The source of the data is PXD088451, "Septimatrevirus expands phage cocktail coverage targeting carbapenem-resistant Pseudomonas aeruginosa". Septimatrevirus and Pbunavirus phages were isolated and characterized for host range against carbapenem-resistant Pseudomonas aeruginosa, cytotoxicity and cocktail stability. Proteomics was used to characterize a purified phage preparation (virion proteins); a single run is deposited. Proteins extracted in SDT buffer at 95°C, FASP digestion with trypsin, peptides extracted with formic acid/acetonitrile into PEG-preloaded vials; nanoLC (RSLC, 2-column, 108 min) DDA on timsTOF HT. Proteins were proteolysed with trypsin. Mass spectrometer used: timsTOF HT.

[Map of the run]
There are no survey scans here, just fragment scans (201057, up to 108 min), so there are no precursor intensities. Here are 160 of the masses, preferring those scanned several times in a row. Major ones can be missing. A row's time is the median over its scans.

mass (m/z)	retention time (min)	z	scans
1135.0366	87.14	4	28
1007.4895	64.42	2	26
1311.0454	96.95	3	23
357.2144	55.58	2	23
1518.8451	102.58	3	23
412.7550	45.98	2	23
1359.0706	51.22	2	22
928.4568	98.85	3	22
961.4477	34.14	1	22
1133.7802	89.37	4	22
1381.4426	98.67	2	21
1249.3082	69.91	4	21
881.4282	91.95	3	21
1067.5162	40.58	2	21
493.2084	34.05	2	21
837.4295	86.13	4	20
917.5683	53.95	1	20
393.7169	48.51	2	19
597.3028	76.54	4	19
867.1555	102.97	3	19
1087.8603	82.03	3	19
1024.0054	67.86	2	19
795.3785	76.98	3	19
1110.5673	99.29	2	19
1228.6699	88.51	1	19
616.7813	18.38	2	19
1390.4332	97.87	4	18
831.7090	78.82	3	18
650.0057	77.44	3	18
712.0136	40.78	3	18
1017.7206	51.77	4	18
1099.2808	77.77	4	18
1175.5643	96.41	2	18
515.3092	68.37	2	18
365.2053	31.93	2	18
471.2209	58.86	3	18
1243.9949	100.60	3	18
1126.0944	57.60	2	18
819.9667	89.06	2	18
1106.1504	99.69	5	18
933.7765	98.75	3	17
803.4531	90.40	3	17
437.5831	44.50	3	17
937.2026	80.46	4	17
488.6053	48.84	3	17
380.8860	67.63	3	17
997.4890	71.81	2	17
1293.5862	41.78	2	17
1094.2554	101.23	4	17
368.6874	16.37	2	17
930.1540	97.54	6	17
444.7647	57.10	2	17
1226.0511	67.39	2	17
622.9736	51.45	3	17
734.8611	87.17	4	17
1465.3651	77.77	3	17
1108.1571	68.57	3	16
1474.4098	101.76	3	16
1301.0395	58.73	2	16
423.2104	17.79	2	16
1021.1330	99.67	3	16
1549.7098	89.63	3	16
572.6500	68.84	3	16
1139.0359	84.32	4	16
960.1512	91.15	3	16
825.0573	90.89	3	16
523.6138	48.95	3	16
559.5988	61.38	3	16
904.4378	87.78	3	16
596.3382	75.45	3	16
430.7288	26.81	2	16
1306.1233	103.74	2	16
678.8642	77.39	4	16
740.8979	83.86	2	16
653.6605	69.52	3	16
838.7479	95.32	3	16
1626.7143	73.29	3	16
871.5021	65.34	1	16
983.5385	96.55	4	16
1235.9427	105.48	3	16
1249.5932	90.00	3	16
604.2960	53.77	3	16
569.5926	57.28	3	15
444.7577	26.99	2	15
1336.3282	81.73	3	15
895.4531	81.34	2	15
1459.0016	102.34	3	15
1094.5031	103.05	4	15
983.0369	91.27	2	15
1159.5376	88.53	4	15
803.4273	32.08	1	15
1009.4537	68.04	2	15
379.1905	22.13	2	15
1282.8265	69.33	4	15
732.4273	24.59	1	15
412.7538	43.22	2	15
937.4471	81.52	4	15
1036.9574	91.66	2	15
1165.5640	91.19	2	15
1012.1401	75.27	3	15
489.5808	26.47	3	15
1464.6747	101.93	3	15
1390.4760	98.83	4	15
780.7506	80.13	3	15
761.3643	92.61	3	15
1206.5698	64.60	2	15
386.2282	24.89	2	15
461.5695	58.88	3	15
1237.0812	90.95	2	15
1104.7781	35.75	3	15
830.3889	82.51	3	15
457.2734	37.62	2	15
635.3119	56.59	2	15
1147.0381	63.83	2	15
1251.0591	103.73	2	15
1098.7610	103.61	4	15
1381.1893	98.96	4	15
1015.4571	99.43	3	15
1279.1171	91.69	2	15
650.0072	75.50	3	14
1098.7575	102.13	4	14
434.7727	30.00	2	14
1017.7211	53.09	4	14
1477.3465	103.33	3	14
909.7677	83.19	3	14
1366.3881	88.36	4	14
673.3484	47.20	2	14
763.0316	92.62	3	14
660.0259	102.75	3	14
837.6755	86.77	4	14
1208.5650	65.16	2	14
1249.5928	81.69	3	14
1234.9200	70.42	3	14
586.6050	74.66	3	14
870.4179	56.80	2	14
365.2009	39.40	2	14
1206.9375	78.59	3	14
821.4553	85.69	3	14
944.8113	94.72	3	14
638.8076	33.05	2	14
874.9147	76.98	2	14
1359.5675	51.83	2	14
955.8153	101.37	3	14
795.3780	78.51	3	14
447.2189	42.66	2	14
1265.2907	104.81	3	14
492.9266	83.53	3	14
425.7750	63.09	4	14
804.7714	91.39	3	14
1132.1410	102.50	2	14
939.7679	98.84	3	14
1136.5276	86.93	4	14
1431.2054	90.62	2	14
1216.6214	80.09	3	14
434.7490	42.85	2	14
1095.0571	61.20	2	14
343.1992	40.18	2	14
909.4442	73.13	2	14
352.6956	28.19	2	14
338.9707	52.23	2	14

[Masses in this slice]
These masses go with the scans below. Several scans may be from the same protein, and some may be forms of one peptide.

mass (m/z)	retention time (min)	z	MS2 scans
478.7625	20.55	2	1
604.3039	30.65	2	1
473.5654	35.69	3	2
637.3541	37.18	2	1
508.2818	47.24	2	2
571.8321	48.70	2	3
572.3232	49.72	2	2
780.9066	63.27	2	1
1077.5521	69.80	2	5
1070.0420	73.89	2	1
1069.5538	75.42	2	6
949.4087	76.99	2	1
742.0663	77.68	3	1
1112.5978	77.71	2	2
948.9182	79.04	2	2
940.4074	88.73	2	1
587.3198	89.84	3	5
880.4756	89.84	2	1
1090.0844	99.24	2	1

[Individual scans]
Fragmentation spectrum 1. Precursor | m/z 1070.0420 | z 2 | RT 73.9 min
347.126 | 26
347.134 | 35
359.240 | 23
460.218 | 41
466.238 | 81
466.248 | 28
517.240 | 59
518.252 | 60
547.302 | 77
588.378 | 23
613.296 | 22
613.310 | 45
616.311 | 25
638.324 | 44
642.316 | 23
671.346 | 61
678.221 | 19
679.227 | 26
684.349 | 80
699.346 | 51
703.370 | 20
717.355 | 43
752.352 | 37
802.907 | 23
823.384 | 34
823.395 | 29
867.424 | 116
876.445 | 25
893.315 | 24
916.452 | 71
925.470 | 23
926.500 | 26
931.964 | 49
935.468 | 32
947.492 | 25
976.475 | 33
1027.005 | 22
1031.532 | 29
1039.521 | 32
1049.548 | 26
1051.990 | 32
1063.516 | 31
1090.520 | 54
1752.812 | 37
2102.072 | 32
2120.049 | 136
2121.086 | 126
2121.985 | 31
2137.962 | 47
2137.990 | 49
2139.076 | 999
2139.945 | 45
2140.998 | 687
Marked peaks: 359.240 = y3, 547.302 = y5, 976.475 = y10, 1090.520 = y11, 931.964 = y19++, 752.352 = b7, 823.384 = b8, 1049.548 = b10, 518.252 = b5-H2O, 1031.532 = b10-H2O, 2139.076 = precursor
Match: IYASTTN(deam)ALINTGDGVGMALR
Match confidence: 0.85
Alternative assignments: none of these - 0.15

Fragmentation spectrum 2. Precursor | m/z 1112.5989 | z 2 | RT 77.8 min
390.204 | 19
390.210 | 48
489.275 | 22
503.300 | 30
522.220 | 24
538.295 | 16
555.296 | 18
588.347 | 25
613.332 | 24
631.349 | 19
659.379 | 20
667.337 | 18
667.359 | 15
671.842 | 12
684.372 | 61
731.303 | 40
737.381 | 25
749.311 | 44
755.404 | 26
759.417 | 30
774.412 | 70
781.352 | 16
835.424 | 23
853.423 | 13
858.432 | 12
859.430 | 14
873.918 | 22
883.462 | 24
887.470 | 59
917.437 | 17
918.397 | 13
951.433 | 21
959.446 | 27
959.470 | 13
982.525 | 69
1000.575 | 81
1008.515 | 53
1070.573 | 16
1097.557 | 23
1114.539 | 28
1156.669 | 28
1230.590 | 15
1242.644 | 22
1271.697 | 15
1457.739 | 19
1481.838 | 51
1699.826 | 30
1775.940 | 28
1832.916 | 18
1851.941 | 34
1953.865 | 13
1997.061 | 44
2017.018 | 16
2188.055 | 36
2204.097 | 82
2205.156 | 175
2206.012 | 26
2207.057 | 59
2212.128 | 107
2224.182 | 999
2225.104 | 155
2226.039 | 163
Marked peaks: 390.210 = y3, 503.300 = y4, 631.349 = y5, 759.417 = y6, 887.470 = y7, 1242.644 = y10, 1997.061 = y17, 684.372 = b6, 755.404 = b7, 883.462 = b8, 982.525 = b9, 613.332 = y5-H2O, 1097.557 = y9-NH3, 538.295 = b5-H2O, 667.337 = b6-NH3, 737.381 = b7-H2O, 2224.182 = precursor
Match: NINTLQAQVQNLQQQLNTR
Match confidence: 0.99

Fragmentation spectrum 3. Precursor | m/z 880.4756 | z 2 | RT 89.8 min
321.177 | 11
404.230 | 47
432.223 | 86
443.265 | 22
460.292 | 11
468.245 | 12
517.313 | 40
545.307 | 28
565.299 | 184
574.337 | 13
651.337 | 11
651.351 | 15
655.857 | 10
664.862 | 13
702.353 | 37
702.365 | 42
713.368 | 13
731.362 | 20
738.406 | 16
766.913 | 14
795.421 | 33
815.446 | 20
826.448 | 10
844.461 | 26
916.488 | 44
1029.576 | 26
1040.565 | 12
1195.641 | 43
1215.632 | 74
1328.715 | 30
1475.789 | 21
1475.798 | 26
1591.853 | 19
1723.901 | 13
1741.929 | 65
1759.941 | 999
Marked peaks: 321.177 = y3, 468.245 = y4, 565.299 = y5, 702.353 = y6, 815.446 = y7, 916.488 = y8, 1029.576 = y9, 1215.632 = y11, 1328.715 = y12, 664.862 = y12++, 1475.789 = y13, 738.406 = y13++, 766.913 = y14++, 795.421 = y15++, 432.223 = b5, 545.307 = b6, 731.362 = b8, 844.461 = b9, 1195.641 = b12, 655.857 = y12-H2O++, 713.368 = b8-H2O, 826.448 = b9-H2O, 1040.565 = b11-H2O, 404.230 = a5, 517.313 = a6, 1759.941 = precursor
Match: GIGGFLGELTLHPFSSK
Match confidence: 0.99

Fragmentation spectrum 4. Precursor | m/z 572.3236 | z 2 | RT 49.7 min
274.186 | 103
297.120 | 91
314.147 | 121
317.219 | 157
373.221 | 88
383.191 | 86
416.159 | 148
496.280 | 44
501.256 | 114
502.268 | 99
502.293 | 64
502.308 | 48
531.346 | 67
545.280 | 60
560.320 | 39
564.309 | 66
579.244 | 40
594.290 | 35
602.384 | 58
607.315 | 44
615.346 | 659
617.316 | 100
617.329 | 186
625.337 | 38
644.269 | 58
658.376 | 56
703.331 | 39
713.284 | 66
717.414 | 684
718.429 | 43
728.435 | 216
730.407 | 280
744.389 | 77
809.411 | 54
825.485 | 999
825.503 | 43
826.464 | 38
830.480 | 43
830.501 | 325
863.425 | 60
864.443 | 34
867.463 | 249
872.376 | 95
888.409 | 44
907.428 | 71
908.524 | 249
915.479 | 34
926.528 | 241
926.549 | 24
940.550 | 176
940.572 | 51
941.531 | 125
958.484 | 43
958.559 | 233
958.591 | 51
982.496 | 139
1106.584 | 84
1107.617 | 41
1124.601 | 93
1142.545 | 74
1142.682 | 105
Marked peaks: 317.219 = y3, 531.346 = y5, 602.384 = y6, 717.414 = y7, 830.501 = y8, 958.559 = y9, 314.147 = b3, 940.550 = y9-H2O, 941.531 = y9-NH3, 297.120 = b3-NH3, 809.411 = b8-H2O
Match: GQQLN(deam)ATIIGK
Match confidence: 0.99

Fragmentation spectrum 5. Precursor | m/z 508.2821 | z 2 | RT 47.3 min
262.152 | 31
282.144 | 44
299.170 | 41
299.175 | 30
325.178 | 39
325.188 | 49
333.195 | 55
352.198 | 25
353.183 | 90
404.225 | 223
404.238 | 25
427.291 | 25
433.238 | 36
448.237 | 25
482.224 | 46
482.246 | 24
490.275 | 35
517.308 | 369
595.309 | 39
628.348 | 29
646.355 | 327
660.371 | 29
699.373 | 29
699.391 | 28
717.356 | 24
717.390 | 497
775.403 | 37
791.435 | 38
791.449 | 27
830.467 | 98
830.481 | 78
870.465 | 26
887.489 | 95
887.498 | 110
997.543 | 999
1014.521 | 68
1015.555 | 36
Marked peaks: 262.152 = y2, 333.195 = y3, 404.225 = y4, 517.308 = y5, 646.355 = y6, 717.390 = y7, 830.467 = y8, 887.498 = y9, 299.170 = b3, 628.348 = y6-H2O, 699.373 = y7-H2O, 870.465 = y9-NH3, 282.144 = b3-NH3, 352.198 = b4-H2O, 353.183 = b4-NH3, 482.224 = b5-NH3, 595.309 = b6-NH3, 1015.555 = precursor
Match: QGLAELAASR
Match confidence: 0.99

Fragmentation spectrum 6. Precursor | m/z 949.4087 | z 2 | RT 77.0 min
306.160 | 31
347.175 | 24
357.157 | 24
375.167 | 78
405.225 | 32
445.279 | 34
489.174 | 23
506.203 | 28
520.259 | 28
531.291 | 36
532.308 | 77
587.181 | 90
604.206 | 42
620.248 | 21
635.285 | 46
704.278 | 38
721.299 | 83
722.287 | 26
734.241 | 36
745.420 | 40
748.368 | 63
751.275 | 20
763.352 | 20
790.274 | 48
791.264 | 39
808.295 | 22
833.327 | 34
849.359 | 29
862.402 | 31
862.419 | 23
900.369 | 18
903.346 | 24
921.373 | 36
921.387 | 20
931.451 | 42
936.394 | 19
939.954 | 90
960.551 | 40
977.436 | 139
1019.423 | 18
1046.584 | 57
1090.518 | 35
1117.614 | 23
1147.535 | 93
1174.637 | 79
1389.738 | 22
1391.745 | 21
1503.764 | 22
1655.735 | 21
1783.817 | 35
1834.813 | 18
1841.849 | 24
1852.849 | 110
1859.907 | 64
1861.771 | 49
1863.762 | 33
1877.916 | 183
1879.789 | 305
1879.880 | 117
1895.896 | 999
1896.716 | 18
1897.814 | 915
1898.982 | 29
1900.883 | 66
Marked peaks: 306.160 = y2, 405.225 = y3, 520.259 = y4, 635.285 = y5, 748.368 = y6, 862.402 = y7, 977.436 = y8, 1090.518 = y9, 1147.535 = y10, 1655.735 = y14, 489.174 = b4, 604.206 = b5, 751.275 = b6, 808.295 = b7, 921.373 = b8, 587.181 = b5-NH3, 734.241 = b6-NH3, 790.274 = b7-H2O, 791.264 = b7-NH3, 1897.814 = precursor
Match: QNMDDFGLN(deam)NIDDVMR
Match confidence: 0.80
Alternative assignments: QNMDDFGLNN(deam)IDDVMR - 0.15
The doubt is over which residue is modified.

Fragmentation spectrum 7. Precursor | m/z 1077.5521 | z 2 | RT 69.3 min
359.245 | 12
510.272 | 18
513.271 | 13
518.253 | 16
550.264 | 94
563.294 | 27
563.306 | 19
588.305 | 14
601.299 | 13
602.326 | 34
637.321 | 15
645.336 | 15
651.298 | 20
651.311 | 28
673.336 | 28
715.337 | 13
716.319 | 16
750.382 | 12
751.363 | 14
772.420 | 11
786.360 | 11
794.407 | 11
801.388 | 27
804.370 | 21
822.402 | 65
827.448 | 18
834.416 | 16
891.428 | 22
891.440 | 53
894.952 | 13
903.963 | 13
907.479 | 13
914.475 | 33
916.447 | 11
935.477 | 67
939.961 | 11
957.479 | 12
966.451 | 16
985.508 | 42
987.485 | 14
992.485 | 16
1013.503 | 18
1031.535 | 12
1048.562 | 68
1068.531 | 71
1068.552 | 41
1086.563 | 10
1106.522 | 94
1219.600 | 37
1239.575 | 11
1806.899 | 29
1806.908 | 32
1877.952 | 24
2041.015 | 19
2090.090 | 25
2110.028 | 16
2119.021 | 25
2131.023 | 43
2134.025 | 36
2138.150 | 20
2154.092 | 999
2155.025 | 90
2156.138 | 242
Marked peaks: 359.245 = y3, 563.294 = y5, 834.416 = y8, 891.440 = y9, 992.485 = y10, 1106.522 = y11, 1219.600 = y12, 1806.899 = y18, 903.963 = y18++, 1877.952 = y19, 2041.015 = y20, 637.321 = b6, 751.363 = b7, 822.402 = b8, 935.477 = b9, 1048.562 = b10, 645.336 = y6-NH3, 601.299 = y12-H2O++, 750.382 = y15-H2O++, 801.388 = y16-NH3++, 894.952 = y18-H2O++, 518.253 = b5-H2O, 1031.535 = b10-NH3, 794.407 = a8, 1068.552 = precursor-H2O++, 2154.092 = precursor
Match: IYASTTNALINTGDGVGM(ox)ALR
Match confidence: 0.99

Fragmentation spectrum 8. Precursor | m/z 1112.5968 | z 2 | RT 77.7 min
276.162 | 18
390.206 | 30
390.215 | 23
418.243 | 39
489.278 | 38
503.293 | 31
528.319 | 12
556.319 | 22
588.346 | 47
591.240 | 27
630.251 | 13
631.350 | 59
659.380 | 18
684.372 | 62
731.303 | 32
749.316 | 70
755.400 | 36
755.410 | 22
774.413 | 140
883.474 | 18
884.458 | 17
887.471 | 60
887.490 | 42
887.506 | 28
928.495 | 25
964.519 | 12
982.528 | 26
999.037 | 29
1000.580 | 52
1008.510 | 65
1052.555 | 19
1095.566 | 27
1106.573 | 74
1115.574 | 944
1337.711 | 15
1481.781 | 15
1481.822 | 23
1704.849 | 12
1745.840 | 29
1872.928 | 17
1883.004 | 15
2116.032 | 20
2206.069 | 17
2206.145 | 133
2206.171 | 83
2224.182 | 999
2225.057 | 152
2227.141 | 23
Same precursor as scan 2 and at about the same time. Shared peaks include that scan's b6, b7, b8, b9, y3, y4, y5 and y7.
Marked peaks: 276.162 = y2, 390.206 = y3, 503.293 = y4, 631.350 = y5, 887.471 = y7, 1883.004 = y16, 999.037 = y17++, 556.319 = b5, 684.372 = b6, 755.400 = b7, 883.474 = b8, 982.528 = b9, 1337.711 = b12, 964.519 = b9-H2O, 1704.849 = b15-NH3, 2224.182 = precursor
Match: NINTLQAQVQNLQQQLNTR
Match confidence: 0.90

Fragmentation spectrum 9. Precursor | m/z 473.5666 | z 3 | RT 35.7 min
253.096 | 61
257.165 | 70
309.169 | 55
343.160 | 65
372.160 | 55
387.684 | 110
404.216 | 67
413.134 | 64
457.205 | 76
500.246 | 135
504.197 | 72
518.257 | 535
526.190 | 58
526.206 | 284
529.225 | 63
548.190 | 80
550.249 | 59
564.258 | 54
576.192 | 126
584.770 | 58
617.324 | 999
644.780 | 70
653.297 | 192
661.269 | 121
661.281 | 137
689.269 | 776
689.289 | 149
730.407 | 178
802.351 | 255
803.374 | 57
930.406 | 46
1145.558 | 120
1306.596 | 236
Marked peaks: 404.216 = y3, 518.257 = y4, 617.324 = y5, 309.169 = y5++, 730.407 = y6, 1145.558 = y9, 653.297 = y10++, 526.206 = b4, 689.269 = b5, 802.351 = b6, 500.246 = y4-H2O, 644.780 = y10-NH3++, 343.160 = int. VNE
Match: IC(cam)HDYIVNEQK
Match confidence: 0.99

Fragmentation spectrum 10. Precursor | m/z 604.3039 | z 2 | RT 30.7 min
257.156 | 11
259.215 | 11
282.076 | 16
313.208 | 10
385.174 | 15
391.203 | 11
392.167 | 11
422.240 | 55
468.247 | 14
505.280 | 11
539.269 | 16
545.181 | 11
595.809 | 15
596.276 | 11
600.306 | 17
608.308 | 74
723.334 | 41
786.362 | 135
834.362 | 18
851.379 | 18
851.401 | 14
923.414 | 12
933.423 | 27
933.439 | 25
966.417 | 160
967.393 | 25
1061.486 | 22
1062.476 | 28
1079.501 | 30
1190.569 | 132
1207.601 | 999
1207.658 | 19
Marked peaks: 422.240 = y3, 608.308 = y5, 723.334 = y6, 851.379 = y7, 966.417 = y8, 1079.501 = y9, 600.306 = b5, 786.362 = b7, 933.423 = b8, 1061.486 = b9, 834.362 = y7-NH3, 1062.476 = y9-NH3, 468.247 = b4-NH3, 385.174 = b7-NH3++, 1207.601 = precursor
Match: KLDQDADFQK
Match confidence: 0.99

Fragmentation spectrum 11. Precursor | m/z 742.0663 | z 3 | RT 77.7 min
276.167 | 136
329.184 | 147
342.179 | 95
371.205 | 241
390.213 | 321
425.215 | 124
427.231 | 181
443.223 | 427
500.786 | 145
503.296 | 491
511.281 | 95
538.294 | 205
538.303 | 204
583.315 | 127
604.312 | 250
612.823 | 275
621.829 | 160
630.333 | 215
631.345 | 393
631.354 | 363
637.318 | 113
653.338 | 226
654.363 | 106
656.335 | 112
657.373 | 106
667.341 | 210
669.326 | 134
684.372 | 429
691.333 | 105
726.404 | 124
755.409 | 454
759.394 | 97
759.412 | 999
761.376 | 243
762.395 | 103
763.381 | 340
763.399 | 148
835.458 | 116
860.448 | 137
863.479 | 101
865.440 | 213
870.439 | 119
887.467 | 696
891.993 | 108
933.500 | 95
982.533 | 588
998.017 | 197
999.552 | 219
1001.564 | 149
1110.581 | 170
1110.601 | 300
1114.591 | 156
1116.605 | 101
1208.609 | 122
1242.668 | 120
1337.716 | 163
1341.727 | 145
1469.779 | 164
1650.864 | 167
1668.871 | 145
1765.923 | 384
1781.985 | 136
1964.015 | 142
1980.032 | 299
Same neutral mass as scan 8, at another charge and at about the same time. The peaks in common include that scan's b7, b9, b12, y2, y3, y4, y5 and y7.
Marked peaks: 276.167 = y2, 390.213 = y3, 503.296 = y4, 631.354 = y5, 759.412 = y6, 887.467 = y7, 500.786 = y8++, 1114.591 = y9, 1242.668 = y10, 621.829 = y10++, 1341.727 = y11, 1469.779 = y12, 1668.871 = y14, 1781.985 = y15, 342.179 = b3, 443.223 = b4, 684.372 = b6, 755.409 = b7, 982.533 = b9, 1110.581 = b10, 1337.716 = b12, 371.205 = y6-H2O++, 870.439 = y7-NH3, 612.823 = y10-H2O++, 726.404 = y12-H2O++, 762.395 = y13-NH3++, 1650.864 = y14-H2O, 933.500 = y16-NH3++, 1980.032 = y17-NH3, 425.215 = b4-H2O, 538.294 = b5-H2O, 667.341 = b6-NH3, 865.440 = b8-H2O, 329.184 = int. INT, 427.231 = int. QAQV
Match: NINTLQAQVQNLQQQLNTR
Match confidence: 0.99

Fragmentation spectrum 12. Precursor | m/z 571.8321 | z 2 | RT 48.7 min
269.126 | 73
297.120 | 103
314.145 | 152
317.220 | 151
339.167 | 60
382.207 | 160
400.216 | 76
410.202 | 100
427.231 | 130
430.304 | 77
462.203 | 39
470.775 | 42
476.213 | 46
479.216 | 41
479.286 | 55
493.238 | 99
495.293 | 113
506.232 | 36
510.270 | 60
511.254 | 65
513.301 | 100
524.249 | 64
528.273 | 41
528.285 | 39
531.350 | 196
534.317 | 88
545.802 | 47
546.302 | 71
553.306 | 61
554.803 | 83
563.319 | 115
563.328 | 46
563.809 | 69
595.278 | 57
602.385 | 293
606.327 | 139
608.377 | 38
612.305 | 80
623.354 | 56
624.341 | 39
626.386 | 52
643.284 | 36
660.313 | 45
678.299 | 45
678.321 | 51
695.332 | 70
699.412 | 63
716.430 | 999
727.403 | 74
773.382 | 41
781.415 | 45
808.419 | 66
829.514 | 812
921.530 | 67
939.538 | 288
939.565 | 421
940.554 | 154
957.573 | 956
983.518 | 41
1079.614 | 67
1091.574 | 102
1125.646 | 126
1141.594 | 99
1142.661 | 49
Relative to scan 4, this peptide measures about 0.98 Da lighter. Recurring here: scan 4's b3, y3, y5 and y6. Shifted by that mass: scan 4's y7 to 716.430, y8 to 829.514, y9 to 957.573.
Marked peaks: 317.220 = y3, 430.304 = y4, 531.350 = y5, 602.385 = y6, 716.430 = y7, 829.514 = y8, 957.573 = y9, 479.286 = y9++, 314.145 = b3, 427.231 = b4, 612.305 = b6, 939.538 = b9, 699.412 = y7-NH3, 939.565 = y9-H2O, 940.554 = y9-NH3, 470.775 = y9-NH3++, 534.317 = y10-H2O++, 297.120 = b3-NH3, 410.202 = b4-NH3, 524.249 = b5-NH3, 595.278 = b6-NH3, 808.419 = b8-H2O, 921.530 = b9-H2O, 563.319 = precursor-NH3++, 1142.661 = precursor, 400.216 = int. LNAT
Match: GQQLNATIIGK
Match confidence: 0.99

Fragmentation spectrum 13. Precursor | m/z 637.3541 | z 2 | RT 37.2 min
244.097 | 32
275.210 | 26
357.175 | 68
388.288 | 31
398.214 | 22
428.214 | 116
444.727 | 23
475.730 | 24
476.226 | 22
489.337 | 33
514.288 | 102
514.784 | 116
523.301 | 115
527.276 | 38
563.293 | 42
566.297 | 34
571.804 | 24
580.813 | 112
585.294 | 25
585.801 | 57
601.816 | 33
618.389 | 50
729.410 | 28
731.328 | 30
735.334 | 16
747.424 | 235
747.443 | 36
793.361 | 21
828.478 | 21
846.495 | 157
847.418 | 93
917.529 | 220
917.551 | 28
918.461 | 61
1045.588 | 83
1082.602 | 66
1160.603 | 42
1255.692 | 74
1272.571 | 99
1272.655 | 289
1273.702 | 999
Marked peaks: 275.210 = y2, 388.288 = y3, 489.337 = y4, 618.389 = y5, 747.424 = y6, 846.495 = y7, 917.529 = y8, 1045.588 = y9, 523.301 = y9++, 1160.603 = y10, 580.813 = y10++, 357.175 = b3, 428.214 = b4, 527.276 = b5, 729.410 = y6-H2O, 828.478 = y7-H2O, 514.288 = y9-H2O++, 514.784 = y9-NH3++, 571.804 = y10-H2O++, 1273.702 = precursor
Match: LDQAVEETIKK
Match confidence: 0.99

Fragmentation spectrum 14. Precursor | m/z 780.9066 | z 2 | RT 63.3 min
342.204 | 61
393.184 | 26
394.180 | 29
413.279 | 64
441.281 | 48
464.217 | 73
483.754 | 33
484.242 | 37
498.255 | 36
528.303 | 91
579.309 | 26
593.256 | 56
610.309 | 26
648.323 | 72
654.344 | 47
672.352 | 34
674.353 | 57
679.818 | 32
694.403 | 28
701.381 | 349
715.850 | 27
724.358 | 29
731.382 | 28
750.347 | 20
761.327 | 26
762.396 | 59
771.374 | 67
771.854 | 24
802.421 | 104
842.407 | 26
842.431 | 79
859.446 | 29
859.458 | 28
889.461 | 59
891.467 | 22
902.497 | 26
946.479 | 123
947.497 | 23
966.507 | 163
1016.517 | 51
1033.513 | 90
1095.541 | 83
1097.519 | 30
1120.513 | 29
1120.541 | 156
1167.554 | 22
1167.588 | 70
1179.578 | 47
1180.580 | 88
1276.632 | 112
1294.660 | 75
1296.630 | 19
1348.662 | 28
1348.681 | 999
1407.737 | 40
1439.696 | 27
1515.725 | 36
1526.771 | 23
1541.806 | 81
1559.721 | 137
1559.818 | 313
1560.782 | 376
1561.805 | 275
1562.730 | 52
Marked peaks: 701.381 = y7, 802.421 = y8, 889.461 = y9, 946.479 = y10, 1033.513 = y11, 1120.541 = y12, 610.309 = y13++, 724.358 = y15++, 342.204 = b3, 528.303 = b5, 672.352 = b7, 715.850 = y15-NH3++, 654.344 = b7-H2O, 842.431 = b9-H2O
Match: LLDVSSGSTPGGMLAR
Match confidence: 0.99

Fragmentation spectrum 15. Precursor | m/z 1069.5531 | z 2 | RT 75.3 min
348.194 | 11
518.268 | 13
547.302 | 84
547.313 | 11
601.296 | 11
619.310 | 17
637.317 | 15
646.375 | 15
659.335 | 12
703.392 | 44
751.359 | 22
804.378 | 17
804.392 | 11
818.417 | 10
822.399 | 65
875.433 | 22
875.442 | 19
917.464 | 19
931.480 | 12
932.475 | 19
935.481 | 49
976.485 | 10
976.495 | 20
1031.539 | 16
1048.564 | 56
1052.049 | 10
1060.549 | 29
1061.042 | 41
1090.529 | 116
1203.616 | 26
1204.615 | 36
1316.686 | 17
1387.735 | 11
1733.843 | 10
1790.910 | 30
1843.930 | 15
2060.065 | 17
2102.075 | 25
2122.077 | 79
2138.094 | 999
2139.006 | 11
Compared with scan 1, the neutral mass is about 0.98 Da lighter. Recurring here: scan 1's y5, y10 and y11. Moved by the same mass, divided by the ion's charge: scan 1's b7 to 751.359, b8 to 822.399, b10 to 1048.564, y19++ to 931.480.
Marked peaks: 547.302 = y5, 646.375 = y6, 703.392 = y7, 818.417 = y8, 875.442 = y9, 976.485 = y10, 1090.529 = y11, 1203.616 = y12, 1316.686 = y13, 1387.735 = y14, 1790.910 = y18, 931.480 = y19++, 348.194 = b3, 637.317 = b6, 751.359 = b7, 822.399 = b8, 935.481 = b9, 1048.564 = b10, 1843.930 = y19-H2O, 518.268 = b5-H2O, 619.310 = b6-H2O, 804.392 = b8-H2O, 917.464 = b9-H2O, 1031.539 = b10-NH3, 1060.549 = precursor-H2O++, 1061.042 = precursor-NH3++, 2138.094 = precursor, 1204.615 = y12 iso1
Match: IYASTTNALINTGDGVGMALR
Match confidence: 0.99

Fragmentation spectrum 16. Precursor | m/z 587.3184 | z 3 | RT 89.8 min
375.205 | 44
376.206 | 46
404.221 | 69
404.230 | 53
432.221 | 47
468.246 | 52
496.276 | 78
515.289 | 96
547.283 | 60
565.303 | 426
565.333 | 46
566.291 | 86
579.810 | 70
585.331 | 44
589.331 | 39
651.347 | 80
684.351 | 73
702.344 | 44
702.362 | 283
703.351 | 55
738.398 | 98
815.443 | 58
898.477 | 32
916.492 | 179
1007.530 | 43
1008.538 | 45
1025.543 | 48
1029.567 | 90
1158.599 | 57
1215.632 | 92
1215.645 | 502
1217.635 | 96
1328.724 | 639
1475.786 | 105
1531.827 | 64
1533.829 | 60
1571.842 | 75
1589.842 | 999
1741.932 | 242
Same neutral mass as scan 3, in a different charge state and at about the same time. Recurring here: scan 3's y6, y7, y8, y9, y11, y12, y13 and y13++.
Marked peaks: 468.246 = y4, 565.303 = y5, 702.362 = y6, 815.443 = y7, 916.492 = y8, 1029.567 = y9, 515.289 = y9++, 1158.599 = y10, 579.810 = y10++, 1215.632 = y11, 1328.724 = y12, 1475.786 = y13, 738.398 = y13++, 1589.842 = y15, 432.221 = b5, 547.283 = y5-H2O, 684.351 = y6-H2O, 898.477 = y8-H2O, 1571.842 = y15-H2O, 589.331 = b12-H2O++, 404.230 = a5, 375.205 = int. IGGF
Match: GIGGFLGELTLHPFSSK
Match confidence: 0.99

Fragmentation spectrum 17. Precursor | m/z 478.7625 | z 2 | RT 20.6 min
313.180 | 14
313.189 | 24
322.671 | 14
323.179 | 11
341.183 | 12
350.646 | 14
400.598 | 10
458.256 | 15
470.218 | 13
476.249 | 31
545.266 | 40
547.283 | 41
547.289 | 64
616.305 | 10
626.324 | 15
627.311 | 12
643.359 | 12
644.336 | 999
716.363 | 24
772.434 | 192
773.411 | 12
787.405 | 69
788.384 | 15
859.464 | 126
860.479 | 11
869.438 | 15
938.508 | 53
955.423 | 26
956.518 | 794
Marked peaks: 476.249 = y4, 547.283 = y5, 644.336 = y6, 322.671 = y6++, 772.434 = y7, 859.464 = y8, 313.189 = b3, 626.324 = y6-H2O, 627.311 = y6-NH3, 956.518 = precursor
Match: PSKPASVDR
Match confidence: 0.99

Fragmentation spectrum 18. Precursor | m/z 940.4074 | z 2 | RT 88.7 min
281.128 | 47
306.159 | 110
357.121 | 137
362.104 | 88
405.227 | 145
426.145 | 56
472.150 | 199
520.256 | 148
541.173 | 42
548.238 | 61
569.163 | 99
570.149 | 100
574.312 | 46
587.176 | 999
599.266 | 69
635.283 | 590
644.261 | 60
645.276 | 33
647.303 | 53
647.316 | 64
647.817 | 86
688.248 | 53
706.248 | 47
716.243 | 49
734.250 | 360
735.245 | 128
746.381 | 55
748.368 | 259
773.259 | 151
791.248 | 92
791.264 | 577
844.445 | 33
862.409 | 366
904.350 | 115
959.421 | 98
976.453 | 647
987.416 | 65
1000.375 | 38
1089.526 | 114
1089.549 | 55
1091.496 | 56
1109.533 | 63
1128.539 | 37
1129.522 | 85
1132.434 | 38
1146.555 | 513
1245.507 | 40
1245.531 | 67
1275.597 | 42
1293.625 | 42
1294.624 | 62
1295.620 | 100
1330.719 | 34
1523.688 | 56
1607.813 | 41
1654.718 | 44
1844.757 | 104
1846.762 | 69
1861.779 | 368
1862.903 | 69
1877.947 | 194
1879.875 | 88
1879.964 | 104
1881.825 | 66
Marked peaks: 306.159 = y2, 405.227 = y3, 520.256 = y4, 635.283 = y5, 748.368 = y6, 862.409 = y7, 976.453 = y8, 1089.526 = y9, 1146.555 = y10, 1293.625 = y11, 647.316 = y11++, 1523.688 = y13, 1654.718 = y14, 357.121 = b3, 472.150 = b4, 587.176 = b5, 734.250 = b6, 791.264 = b7, 904.350 = b8, 1132.434 = b10, 1245.531 = b11, 959.421 = y8-NH3, 1128.539 = y10-H2O, 1129.522 = y10-NH3, 569.163 = b5-H2O, 570.149 = b5-NH3, 716.243 = b6-H2O, 773.259 = b7-H2O, 1000.375 = b9-H2O, 706.248 = a6, 362.104 = int. MDD, 647.817 = y11++ iso1, 1294.624 = y11 iso1
Match: (pyro)-QNMDDFGLNNIDDVMR
Match confidence: 0.99

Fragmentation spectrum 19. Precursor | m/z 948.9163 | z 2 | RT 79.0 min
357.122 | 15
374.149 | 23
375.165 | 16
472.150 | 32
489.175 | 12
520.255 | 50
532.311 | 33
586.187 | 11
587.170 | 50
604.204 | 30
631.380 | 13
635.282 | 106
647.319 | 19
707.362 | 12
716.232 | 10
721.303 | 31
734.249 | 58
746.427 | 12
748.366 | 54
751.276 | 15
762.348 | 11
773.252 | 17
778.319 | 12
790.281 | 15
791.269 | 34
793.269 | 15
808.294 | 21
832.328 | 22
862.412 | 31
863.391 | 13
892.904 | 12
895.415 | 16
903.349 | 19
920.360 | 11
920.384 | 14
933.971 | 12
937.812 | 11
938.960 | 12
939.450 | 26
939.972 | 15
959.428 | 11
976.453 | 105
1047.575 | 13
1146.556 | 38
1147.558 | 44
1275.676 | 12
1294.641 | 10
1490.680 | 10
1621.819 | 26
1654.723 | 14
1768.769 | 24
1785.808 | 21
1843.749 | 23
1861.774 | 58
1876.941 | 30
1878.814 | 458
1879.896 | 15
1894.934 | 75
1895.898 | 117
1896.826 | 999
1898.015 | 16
Compared with scan 18, the neutral mass is about 17.02 Da heavier. Recurring here: that scan's y4, y5, y6, y7, y8, y10, y11++ and y14. Shifted by that mass: scan 18's b3 to 374.149, b4 to 489.175, b5 to 604.204, b6 to 751.276, b7 to 808.294.
Marked peaks: 520.255 = y4, 635.282 = y5, 748.366 = y6, 862.412 = y7, 976.453 = y8, 1146.556 = y10, 647.319 = y11++, 762.348 = y13++, 1654.723 = y14, 1768.769 = y15, 374.149 = b3, 489.175 = b4, 604.204 = b5, 751.276 = b6, 808.294 = b7, 959.428 = y8-NH3, 357.122 = b3-NH3, 472.150 = b4-NH3, 586.187 = b5-H2O, 587.170 = b5-NH3, 734.249 = b6-NH3, 790.281 = b7-H2O, 791.269 = b7-NH3, 1896.826 = precursor, 1147.558 = y10 iso1
Match: QNMDDFGLNNIDDVMR
Match confidence: 0.99

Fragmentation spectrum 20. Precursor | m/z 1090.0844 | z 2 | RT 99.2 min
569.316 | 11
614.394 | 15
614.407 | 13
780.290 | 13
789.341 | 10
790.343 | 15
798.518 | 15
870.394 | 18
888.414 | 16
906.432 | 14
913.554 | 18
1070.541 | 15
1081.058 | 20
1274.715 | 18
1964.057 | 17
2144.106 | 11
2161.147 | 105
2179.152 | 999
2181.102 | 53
Marked peaks: nothing assigned
Match: unknown

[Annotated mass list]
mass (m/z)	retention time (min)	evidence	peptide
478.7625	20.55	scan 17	PSKPASVDR
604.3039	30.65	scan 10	KLDQDADFQK
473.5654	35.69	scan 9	IC(cam)HDYIVNEQK
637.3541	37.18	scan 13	LDQAVEETIKK
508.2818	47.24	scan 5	QGLAELAASR
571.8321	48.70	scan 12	GQQLNATIIGK
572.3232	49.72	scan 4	GQQLN(deam)ATIIGK
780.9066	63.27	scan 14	LLDVSSGSTPGGMLAR
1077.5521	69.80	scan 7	IYASTTNALINTGDGVGM(ox)ALR
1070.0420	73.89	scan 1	IYASTTN(deam)ALINTGDGVGMALR
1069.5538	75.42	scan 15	IYASTTNALINTGDGVGMALR
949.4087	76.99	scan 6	QNMDDFGLN(deam)NIDDVMR (site uncertain)
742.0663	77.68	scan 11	NINTLQAQVQNLQQQLNTR
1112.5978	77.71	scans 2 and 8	NINTLQAQVQNLQQQLNTR
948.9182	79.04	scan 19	QNMDDFGLNNIDDVMR
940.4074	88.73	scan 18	(pyro)-QNMDDFGLNNIDDVMR
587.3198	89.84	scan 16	GIGGFLGELTLHPFSSK
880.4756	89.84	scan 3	GIGGFLGELTLHPFSSK
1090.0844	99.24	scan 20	unlabelled